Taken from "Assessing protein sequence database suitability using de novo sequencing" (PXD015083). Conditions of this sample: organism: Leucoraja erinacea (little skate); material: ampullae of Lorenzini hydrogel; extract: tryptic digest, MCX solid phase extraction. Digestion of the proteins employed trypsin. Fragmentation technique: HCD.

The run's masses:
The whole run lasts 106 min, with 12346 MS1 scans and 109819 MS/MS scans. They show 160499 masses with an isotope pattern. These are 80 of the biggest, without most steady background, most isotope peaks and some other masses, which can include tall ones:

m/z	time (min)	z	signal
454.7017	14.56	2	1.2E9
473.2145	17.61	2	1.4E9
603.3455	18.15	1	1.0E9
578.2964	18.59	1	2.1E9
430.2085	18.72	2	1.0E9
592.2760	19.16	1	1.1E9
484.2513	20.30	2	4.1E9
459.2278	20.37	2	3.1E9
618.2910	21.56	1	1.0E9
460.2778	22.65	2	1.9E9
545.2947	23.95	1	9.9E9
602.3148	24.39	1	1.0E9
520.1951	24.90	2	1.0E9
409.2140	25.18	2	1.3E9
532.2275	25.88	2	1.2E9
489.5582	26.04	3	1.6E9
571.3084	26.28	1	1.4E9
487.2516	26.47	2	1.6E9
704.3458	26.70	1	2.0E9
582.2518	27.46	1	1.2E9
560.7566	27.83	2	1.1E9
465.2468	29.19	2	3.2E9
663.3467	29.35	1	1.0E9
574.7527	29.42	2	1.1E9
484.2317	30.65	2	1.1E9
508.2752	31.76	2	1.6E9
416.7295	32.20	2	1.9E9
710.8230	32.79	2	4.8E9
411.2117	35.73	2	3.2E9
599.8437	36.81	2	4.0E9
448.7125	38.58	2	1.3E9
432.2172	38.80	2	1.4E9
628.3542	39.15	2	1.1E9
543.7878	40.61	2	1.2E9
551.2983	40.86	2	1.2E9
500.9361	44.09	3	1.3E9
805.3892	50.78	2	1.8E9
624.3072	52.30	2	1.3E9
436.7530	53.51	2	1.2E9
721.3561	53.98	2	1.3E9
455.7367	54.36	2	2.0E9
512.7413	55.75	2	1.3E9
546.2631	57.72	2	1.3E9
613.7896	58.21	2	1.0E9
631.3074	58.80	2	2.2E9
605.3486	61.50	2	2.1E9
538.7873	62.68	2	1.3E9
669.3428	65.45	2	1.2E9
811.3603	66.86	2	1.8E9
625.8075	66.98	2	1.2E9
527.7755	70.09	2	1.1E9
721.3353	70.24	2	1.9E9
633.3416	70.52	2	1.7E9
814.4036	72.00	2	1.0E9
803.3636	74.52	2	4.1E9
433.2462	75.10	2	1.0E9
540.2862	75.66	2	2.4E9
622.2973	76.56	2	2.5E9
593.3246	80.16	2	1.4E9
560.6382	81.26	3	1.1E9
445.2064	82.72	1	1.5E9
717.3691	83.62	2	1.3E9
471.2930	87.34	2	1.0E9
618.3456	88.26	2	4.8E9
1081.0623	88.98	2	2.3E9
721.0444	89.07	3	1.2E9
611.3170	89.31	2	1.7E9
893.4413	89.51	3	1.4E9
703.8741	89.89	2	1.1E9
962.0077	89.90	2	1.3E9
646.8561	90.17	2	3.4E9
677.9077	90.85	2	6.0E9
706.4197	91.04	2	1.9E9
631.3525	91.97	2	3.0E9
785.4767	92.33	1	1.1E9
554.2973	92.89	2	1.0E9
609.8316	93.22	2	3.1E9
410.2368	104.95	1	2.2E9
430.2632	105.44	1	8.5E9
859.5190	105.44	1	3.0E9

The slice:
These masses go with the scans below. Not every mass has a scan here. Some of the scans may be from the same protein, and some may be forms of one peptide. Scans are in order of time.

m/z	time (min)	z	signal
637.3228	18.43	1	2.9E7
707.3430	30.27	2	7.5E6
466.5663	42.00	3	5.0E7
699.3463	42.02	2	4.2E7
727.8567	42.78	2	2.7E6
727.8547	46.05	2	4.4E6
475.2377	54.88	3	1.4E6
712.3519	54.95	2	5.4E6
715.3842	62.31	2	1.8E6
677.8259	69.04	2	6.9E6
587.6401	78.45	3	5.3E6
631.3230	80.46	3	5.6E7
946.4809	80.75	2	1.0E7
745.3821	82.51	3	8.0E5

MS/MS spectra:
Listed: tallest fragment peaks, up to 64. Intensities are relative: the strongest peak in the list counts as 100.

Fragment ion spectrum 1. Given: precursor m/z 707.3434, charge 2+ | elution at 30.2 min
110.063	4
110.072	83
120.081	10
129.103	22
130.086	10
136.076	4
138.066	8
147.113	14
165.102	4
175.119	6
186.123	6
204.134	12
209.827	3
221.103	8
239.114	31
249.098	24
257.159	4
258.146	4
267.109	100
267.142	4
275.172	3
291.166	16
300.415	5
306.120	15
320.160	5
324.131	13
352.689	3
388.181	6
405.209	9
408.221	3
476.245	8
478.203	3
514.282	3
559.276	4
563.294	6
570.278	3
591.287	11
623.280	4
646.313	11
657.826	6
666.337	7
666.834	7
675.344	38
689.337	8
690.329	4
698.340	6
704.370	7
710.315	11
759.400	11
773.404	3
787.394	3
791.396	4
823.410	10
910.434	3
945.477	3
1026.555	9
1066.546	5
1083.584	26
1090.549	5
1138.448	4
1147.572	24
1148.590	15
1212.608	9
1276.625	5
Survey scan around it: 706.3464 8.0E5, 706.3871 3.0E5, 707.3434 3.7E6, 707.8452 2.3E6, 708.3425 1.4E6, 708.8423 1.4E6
Match: HDAPGLLSM(ox)ANSGK (prob. 99%)
From: Peptidyl-prolyl cis-trans isomerase (LOC103509525, A0A1S3D1M1, Diaphorina citri)
Assignments:
H immonium 110.072
parent-CH4SO 2+ 675.344
y1-H2O 129.103
y3 291.166
b3-H2O 306.120
y1 147.113
b3 324.131
y2 204.134
y8-CH4SO 759.400
y7-CH4SO 646.313
y7 710.315
b6 591.287
y1-NH3 130.086
y11-CH4SO 1026.555
y4 405.209
y5 476.245
b7 704.370
parent-H2O 2+ 698.340
a6 563.294
y4-NH3 388.181
y2-H2O 186.123
y11 1090.549
y13 1276.625
y6 623.280
b8 791.396
b10-CH4SO 945.477
b5 478.203
b7 2+ 352.689

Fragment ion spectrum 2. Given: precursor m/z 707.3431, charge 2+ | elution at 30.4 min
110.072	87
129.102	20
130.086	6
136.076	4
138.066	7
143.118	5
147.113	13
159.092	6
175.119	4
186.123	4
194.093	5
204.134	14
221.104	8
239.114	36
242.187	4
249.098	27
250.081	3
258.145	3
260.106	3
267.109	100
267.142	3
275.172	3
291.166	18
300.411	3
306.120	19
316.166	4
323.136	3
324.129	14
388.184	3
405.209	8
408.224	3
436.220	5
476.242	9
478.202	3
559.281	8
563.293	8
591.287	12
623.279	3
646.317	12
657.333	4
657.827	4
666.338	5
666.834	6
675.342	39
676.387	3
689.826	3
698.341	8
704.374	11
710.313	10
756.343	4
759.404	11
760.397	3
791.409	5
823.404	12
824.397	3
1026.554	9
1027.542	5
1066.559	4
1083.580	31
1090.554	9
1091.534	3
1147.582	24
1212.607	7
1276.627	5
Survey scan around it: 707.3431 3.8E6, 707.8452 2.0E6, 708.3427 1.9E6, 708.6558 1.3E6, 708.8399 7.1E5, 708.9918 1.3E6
The same precursor as scan 1 and at about the same time. Recurring here: that scan's y2, y3, y4, y5, y6, y7, y11 and y13.
Match: HDAPGLLSM(ox)ANSGK (prob. 99%)
From: Peptidyl-prolyl cis-trans isomerase (LOC103509525, A0A1S3D1M1, Diaphorina citri)
Assignments:
H immonium 110.072
parent-CH4SO 2+ 675.342
y1-H2O 129.102
b3-H2O 306.120
y3 291.166
y2 204.134
b3 324.129
y1 147.113
b6 591.287
y8 823.404
y7-CH4SO 646.317
y8-CH4SO 759.404
b7 704.374
y7 710.313
y11 1090.554
y5 476.242
y11-CH4SO 1026.554
a6 563.293
y4 405.209
parent-H2O 2+ 698.341
y6-CH4SO 559.281
y1-NH3 130.086
b8 791.409
y13 1276.627
y2-H2O 186.123
y4-NH3 388.184
b5 478.202
y6 623.279

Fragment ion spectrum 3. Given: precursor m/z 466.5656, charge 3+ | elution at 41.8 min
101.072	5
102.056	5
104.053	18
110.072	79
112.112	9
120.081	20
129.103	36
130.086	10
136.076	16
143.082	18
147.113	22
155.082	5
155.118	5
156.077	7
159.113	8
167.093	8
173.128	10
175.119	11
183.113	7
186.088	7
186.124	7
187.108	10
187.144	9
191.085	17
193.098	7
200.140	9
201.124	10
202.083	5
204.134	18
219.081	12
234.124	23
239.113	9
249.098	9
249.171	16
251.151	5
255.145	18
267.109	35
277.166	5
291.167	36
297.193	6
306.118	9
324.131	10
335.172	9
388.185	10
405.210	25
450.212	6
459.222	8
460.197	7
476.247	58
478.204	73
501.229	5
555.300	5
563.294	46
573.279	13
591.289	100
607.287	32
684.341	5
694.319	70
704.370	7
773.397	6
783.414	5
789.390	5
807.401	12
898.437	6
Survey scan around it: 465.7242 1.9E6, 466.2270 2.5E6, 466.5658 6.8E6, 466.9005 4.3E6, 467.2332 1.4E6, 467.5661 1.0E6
Relative to scan 2, this peptide measures about 16.00 Da lighter. Recurring here: scan 2's b5, b6, b7, y1, y2, y3, y4 and y5. Shifted by that mass: that scan's y6 to 607.287, y7 to 694.319, y8 to 807.401.
Match: HDAPGLLSMANSGK (prob. 99%)
From: Peptidyl-prolyl cis-trans isomerase (LOC103509525, A0A1S3D1M1, Diaphorina citri)
Assignments:
b6 591.289
H immonium 110.072
b5 478.204
y7 694.319
y5 476.247
a6 563.294
y1-H2O 129.103
y3 291.167
y6 607.287
y4 405.210
y1 147.113
M immonium 104.053
y2 204.134
internal SM-CO 191.085
b6-H2O 573.279
internal SM 219.081
y8 807.401
internal LS-CO 173.128
y1-NH3 130.086
y2-NH3 187.108
internal LS 201.124
y4-NH3 388.185
b3 324.131
b3-H2O 306.118
y5-NH3 459.222
internal AN 186.088
b5-H2O 460.197
y2-H2O 186.124
b7 704.370
internal LS-H2O 183.113
b8-H2O 773.397
a5 450.212
internal NS 202.083
internal PG 155.082
y8-H2O 789.390

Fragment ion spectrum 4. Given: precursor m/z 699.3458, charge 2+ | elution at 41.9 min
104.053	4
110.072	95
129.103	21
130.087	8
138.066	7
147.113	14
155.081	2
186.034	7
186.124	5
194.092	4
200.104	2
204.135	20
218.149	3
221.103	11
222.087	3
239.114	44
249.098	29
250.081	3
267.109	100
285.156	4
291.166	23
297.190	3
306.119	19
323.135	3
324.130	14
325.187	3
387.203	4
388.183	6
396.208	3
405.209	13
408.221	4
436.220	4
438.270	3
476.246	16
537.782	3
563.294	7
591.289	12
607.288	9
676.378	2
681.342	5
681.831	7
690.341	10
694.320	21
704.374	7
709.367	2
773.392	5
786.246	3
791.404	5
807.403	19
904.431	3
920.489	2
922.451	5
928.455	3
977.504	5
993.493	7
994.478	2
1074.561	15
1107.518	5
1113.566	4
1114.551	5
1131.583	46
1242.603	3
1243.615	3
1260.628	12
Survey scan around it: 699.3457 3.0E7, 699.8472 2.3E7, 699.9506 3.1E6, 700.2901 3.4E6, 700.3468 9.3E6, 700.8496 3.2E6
The same neutral mass as scan 3, at another charge and at about the same time. Recurring here: scan 3's y1, y2, y3, y4, y5, y6, y7 and y8.
Match: HDAPGLLSMANSGK (prob. 99%)
From: Peptidyl-prolyl cis-trans isomerase (LOC103509525, A0A1S3D1M1, Diaphorina citri)
Assignments:
H immonium 110.072
y3 291.166
y7 694.320
y1-H2O 129.103
y2 204.135
b3-H2O 306.119
y8 807.403
y5 476.246
y11 1074.561
b3 324.130
y1 147.113
y4 405.209
b6 591.289
y13 1260.628
parent-H2O 2+ 690.341
y6 607.288
y1-NH3 130.087
b7 704.374
a6 563.294
y4-NH3 388.183
y10 977.504
b9 922.451
b11 1107.518
b8-H2O 773.392
b8 791.404
y2-H2O 186.124
M immonium 104.053
y4-H2O 387.203
y11 2+ 537.782
b9-H2O 904.431
b8 2+ 396.208
a7 676.378
internal PG 155.081
y9 920.489

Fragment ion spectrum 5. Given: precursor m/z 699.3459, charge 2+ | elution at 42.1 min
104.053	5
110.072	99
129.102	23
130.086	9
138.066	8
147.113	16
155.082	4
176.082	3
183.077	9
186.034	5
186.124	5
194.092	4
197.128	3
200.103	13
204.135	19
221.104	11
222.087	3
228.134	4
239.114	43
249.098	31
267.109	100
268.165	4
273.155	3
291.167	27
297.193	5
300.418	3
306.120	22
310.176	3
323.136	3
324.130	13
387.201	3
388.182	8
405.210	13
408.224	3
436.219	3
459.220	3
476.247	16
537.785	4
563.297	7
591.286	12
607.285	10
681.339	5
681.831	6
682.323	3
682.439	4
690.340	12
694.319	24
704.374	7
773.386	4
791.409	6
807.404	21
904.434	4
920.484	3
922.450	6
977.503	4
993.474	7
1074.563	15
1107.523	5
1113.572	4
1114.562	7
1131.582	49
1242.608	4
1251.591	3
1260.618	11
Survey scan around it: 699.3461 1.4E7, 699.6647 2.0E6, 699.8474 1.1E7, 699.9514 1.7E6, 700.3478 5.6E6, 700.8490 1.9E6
The same precursor as scan 4 and at about the same time. Shared peaks include scan 4's y6, y7, y8, y9, y10, y11, y11 2+ and y13.
Match: HDAPGLLSMANSGK (prob. 99%)
From: Peptidyl-prolyl cis-trans isomerase (LOC103509525, A0A1S3D1M1, Diaphorina citri)
Assignments:
H immonium 110.072
y3 291.167
y7 694.319
y1-H2O 129.102
b3-H2O 306.120
y8 807.404
y2 204.135
y1 147.113
y5 476.247
y11 1074.563
y4 405.210
b3 324.130
parent-H2O 2+ 690.340
b6 591.286
y13 1260.618
y6 607.285
y1-NH3 130.086
y4-NH3 388.182
a6 563.297
b7 704.374
b10 993.474
b9 922.450
b8 791.409
y2-H2O 186.124
M immonium 104.053
b11 1107.523
internal PGL 268.165
b8-H2O 773.386
y13-H2O 1242.608
y11 2+ 537.785
internal PG 155.082
b9-H2O 904.434
y10 977.503
y9 920.484
y4-H2O 387.201
y5-NH3 459.220
b13 1251.591
y3-H2O 273.155

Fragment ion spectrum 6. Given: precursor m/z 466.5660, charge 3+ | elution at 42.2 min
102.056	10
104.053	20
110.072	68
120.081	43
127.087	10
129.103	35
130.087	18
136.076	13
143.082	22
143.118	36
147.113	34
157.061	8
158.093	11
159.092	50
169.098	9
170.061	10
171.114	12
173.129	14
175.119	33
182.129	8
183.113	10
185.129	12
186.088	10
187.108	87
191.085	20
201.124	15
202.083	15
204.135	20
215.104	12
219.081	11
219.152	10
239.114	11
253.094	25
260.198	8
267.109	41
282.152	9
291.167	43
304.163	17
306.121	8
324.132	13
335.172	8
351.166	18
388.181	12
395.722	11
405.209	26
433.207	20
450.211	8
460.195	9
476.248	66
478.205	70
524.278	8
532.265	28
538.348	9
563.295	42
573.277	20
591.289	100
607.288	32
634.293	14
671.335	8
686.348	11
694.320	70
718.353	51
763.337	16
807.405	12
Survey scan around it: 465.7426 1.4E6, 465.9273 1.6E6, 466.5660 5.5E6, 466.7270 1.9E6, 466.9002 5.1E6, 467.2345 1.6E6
Same neutral mass as scan 4, in a different charge state and at about the same time. Shared peaks include that scan's y1, y2, y3, y4, y5, y6, y7 and y8.
Match: HDAPGLLSMANSGK (prob. 99%)
From: Peptidyl-prolyl cis-trans isomerase (LOC103509525, A0A1S3D1M1, Diaphorina citri)
Assignments:
b6 591.289
y2-NH3 187.108
b5 478.205
y7 694.320
H immonium 110.072
y5 476.248
y3 291.167
a6 563.295
internal GL-CO 143.118
y1-H2O 129.103
y1 147.113
y6 607.288
y4 405.209
b2 253.094
y2 204.135
internal SM-CO 191.085
b6-H2O 573.277
M immonium 104.053
y1-NH3 130.087
internal NS 202.083
internal LS 201.124
internal LS-CO 173.129
b3 324.132
internal GL 171.114
y4-NH3 388.181
y8 807.405
internal AN-CO 158.093
internal SM 219.081
internal AN 186.088
internal LS-H2O 183.113
b5-H2O 460.195
internal AP 169.098
b3-H2O 306.121
a5 450.211

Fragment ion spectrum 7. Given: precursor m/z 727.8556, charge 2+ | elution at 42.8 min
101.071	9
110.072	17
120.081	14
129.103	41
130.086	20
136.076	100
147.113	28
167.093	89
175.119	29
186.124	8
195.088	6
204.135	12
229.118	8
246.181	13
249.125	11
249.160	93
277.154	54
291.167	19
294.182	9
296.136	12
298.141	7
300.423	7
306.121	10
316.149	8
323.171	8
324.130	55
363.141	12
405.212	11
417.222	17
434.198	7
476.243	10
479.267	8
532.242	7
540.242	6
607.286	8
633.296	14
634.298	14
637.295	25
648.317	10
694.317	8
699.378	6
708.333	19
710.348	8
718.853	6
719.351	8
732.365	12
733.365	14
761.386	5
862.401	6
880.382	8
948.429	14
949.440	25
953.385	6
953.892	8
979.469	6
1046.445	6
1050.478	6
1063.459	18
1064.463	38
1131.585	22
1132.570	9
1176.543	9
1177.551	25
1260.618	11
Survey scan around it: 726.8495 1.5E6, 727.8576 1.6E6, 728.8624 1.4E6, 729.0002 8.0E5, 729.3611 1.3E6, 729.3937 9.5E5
Match: unassigned

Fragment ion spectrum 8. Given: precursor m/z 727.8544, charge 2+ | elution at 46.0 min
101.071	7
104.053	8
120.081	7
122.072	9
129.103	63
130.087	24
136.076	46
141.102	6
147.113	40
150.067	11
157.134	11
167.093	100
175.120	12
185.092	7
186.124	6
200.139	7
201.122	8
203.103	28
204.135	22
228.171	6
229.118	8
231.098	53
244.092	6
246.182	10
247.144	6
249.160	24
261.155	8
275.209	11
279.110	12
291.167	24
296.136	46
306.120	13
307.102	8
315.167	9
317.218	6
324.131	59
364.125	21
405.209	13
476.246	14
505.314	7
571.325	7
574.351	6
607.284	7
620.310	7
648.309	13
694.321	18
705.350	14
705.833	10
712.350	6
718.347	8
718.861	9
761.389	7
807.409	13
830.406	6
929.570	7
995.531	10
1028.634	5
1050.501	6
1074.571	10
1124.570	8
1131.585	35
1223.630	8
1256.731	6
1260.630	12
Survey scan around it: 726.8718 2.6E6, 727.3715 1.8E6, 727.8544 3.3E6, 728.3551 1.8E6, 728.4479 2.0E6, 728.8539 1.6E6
Match: unknown

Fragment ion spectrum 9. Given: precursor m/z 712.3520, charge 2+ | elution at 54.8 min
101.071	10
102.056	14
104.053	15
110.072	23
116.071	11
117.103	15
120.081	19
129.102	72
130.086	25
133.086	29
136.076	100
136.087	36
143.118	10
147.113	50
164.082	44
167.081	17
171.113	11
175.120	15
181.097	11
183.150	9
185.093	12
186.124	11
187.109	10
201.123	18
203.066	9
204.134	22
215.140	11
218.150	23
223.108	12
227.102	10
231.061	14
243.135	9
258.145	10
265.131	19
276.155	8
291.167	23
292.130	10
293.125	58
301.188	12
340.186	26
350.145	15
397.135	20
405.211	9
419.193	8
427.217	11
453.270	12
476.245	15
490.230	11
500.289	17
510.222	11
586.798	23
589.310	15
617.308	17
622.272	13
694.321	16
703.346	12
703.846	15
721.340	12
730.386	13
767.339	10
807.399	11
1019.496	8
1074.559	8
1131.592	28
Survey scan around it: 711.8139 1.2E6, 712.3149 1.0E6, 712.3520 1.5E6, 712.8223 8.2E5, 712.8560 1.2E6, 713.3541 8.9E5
Relative to scan 5, the neutral mass is about 26.01 Da heavier. Shared peaks include that scan's y1, y2, y3, y4, y5, y7, y8 and y11. Shifted by that mass: that scan's b3 to 350.145, b6 to 617.308, b7 to 730.386, b10 to 1019.496.
Match: (+26)-HDAPGLLSMANSGK (prob. 90%)
From: Peptidyl-prolyl cis-trans isomerase (LOC103509525, A0A1S3D1M1, Diaphorina citri)
Assignments:
y1-H2O 129.102
y1 147.113
b1 164.082
a1 136.087
y1-NH3 130.086
y3 291.167
H immonium 110.072
y2 204.134
b6 617.308
y7 694.321
a6 589.310
b3 350.145
parent-NH3 2+ 703.846
M immonium 104.053
y5 476.245
b7 730.386
parent-H2O 2+ 703.346
y8 807.399
y2-H2O 186.124
y2-NH3 187.109
y4 405.211
b10 1019.496
y11 1074.559

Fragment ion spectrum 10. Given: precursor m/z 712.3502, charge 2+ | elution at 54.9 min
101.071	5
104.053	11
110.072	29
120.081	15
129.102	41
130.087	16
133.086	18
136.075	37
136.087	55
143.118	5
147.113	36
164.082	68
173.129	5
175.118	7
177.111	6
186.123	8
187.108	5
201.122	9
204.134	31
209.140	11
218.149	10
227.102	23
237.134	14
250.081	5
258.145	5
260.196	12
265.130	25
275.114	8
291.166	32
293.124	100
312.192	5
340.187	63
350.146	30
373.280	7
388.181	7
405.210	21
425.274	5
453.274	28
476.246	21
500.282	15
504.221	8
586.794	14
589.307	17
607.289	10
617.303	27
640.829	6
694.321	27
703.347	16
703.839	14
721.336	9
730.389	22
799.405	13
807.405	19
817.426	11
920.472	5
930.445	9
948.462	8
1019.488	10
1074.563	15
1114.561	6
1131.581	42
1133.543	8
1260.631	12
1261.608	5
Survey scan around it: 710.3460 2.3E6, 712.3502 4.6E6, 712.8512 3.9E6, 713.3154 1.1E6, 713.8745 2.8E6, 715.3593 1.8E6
Same precursor as scan 9 and at about the same time. Recurring here: scan 9's y1, y2, y3, y4, y5, y7, y8 and y11.
Match: (+26)-HDAPGLLSMANSGK (prob. 85%)
From: Peptidyl-prolyl cis-trans isomerase (LOC103509525, A0A1S3D1M1, Diaphorina citri)
Assignments:
b1 164.082
a1 136.087
y1-H2O 129.102
y1 147.113
y3 291.166
y2 204.134
b3 350.146
H immonium 110.072
b6 617.303
y7 694.321
b7 730.389
y4 405.210
y5 476.246
y8 807.405
a6 589.307
parent-H2O 2+ 703.347
y1-NH3 130.087
y11 1074.563
parent-NH3 2+ 703.839
b8-H2O 799.405
y13 1260.631
b8 817.426
M immonium 104.053
y6 607.289
internal LS 201.122
b9-H2O 930.445
b5 504.221
b11 1133.543
y2-H2O 186.123
b9 948.462
y4-NH3 388.181
a9 920.472
y2-NH3 187.108
internal LS-CO 173.129

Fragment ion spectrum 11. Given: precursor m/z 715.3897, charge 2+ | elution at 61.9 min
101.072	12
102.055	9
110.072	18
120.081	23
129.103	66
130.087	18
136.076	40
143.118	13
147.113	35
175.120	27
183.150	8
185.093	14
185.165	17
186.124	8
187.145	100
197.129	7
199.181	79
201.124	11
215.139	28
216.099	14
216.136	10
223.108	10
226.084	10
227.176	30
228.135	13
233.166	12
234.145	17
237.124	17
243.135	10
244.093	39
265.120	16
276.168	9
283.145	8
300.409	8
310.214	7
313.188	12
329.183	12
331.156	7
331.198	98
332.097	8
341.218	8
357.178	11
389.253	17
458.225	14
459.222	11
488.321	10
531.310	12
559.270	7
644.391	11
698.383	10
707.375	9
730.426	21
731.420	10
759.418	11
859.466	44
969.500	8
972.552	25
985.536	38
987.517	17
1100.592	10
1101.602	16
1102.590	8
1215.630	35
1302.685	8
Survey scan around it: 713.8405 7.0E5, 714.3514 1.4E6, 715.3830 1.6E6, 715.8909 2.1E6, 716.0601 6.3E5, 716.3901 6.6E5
Match: no reliable match

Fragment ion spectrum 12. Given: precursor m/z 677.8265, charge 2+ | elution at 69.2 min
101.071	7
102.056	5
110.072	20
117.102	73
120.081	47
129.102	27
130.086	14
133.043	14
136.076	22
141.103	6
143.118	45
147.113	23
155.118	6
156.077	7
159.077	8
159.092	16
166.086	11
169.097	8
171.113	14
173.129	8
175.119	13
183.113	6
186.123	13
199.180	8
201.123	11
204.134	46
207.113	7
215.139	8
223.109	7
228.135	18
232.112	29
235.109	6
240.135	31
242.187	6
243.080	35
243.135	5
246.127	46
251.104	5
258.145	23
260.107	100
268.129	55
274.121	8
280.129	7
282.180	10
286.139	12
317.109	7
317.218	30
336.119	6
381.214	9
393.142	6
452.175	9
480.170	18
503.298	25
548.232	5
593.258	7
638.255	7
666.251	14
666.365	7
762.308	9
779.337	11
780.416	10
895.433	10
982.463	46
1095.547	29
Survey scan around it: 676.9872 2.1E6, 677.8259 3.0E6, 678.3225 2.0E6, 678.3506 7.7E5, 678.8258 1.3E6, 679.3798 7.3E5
Match: VC(cam)ISDNYWLGK (prob. 99%)
From: Cytosolic non-specific dipeptidase (CNDP2, Q96KP4, Homo sapiens)
Assignments:
b2 260.107
y8 982.463
y2 204.134
y3 317.218
a2 232.112
y9 1095.547
y1-H2O 129.102
y4 503.298
y1 147.113
Y immonium 136.076
internal SDNY 480.170
W immonium 159.092
y1-NH3 130.086
C(cam) immonium 133.043
y2-H2O 186.123
y7 895.433
internal SDN 317.109
y5 666.365
internal DNY 393.142

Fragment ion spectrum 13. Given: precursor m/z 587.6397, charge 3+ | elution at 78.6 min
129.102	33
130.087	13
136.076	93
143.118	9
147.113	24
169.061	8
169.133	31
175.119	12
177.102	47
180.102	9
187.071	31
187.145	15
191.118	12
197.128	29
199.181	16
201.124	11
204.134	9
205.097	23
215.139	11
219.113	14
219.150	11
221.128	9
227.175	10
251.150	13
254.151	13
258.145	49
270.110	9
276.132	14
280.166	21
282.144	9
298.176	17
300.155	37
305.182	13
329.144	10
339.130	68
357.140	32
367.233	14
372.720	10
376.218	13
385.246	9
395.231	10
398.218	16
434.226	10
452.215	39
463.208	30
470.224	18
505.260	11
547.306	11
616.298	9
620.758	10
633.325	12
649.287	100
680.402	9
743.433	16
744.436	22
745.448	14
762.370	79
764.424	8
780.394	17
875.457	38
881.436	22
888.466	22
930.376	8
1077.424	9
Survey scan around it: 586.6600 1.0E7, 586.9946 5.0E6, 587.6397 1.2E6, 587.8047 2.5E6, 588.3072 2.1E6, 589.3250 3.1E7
Match: (+26)-EGGSIPVTLTFQEATGK (prob. 80%)
From: Cytosolic non-specific dipeptidase (CNDP2, Q96KP4, Homo sapiens), if the peptide is right
Assignments:
y7-H2O 762.370
b4-H2O 339.130
internal GSI 258.145
b5-H2O 452.215
y1-H2O 129.102
b4 357.140
y1 147.113
y8 881.436
internal SIP-H2O 280.166
b5 470.224
y7 780.394
internal SIP 298.176
y3 305.182
y4 376.218
y1-NH3 130.087
y6 633.325
y5 505.260
a4 329.144
b3 270.110
y4-NH3 2+ 180.102
y2 204.134
y6-NH3 616.298

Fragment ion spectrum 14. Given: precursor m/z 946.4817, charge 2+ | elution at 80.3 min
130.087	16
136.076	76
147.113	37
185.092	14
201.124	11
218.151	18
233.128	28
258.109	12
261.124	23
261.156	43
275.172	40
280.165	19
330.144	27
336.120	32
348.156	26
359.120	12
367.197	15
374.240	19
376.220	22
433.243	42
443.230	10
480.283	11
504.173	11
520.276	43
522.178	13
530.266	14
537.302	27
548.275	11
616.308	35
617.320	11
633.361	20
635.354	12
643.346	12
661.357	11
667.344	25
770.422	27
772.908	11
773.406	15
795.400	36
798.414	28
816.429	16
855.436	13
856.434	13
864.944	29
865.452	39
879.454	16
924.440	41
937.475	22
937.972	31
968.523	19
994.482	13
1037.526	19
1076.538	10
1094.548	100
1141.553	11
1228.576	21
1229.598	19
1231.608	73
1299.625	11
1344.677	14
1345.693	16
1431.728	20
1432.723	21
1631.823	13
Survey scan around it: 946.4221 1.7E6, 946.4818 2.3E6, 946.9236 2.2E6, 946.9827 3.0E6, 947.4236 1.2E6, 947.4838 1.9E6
Match: unassigned

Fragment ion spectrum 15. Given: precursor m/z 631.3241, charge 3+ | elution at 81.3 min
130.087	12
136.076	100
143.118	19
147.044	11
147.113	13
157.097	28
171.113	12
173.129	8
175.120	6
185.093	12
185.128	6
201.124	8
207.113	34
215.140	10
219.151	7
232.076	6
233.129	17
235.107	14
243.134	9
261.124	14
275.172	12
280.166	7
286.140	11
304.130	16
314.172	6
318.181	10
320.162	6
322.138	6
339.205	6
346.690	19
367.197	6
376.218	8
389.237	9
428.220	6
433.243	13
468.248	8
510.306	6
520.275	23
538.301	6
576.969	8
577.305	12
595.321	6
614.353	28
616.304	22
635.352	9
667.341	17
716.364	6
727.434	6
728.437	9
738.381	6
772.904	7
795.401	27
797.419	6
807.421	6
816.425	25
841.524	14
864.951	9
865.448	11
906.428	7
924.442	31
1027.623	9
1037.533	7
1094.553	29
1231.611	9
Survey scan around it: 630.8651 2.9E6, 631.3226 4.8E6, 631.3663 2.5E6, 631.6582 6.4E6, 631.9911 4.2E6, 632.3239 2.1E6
Match: no confident match

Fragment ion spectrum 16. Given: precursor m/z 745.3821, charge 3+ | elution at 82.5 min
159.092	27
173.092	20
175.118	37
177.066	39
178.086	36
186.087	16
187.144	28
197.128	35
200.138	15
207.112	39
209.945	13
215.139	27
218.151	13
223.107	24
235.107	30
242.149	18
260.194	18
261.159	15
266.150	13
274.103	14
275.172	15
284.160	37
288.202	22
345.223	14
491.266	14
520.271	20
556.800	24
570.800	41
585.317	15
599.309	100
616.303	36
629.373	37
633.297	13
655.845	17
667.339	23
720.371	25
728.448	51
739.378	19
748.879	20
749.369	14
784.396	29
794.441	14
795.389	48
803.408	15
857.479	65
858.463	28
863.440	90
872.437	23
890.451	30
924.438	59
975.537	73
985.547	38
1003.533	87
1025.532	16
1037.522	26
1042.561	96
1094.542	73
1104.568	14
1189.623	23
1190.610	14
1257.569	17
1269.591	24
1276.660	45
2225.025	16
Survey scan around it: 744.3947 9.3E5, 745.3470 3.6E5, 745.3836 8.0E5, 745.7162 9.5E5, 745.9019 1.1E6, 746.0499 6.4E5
Match: unknown

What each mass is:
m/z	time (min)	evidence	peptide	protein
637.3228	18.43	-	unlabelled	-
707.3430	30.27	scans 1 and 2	HDAPGLLSM(ox)ANSGK	Peptidyl-prolyl cis-trans isomerase (A0A1S3D1M1)
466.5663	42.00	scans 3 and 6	HDAPGLLSMANSGK	Peptidyl-prolyl cis-trans isomerase (A0A1S3D1M1)
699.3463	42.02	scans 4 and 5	HDAPGLLSMANSGK	Peptidyl-prolyl cis-trans isomerase (A0A1S3D1M1)
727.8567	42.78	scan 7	unlabelled	-
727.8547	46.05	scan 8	unlabelled	-
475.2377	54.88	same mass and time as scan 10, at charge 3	(+26)-HDAPGLLSMANSGK	Peptidyl-prolyl cis-trans isomerase (A0A1S3D1M1)
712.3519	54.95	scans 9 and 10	(+26)-HDAPGLLSMANSGK	Peptidyl-prolyl cis-trans isomerase (A0A1S3D1M1)
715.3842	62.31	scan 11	unlabelled	-
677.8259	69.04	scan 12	VC(cam)ISDNYWLGK	CNDP2
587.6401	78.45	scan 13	(+26)-EGGSIPVTLTFQEATGK (uncertain)	CNDP2, if the peptide is right
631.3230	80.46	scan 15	unlabelled	-
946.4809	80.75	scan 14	unlabelled	-
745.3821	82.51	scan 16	unlabelled	-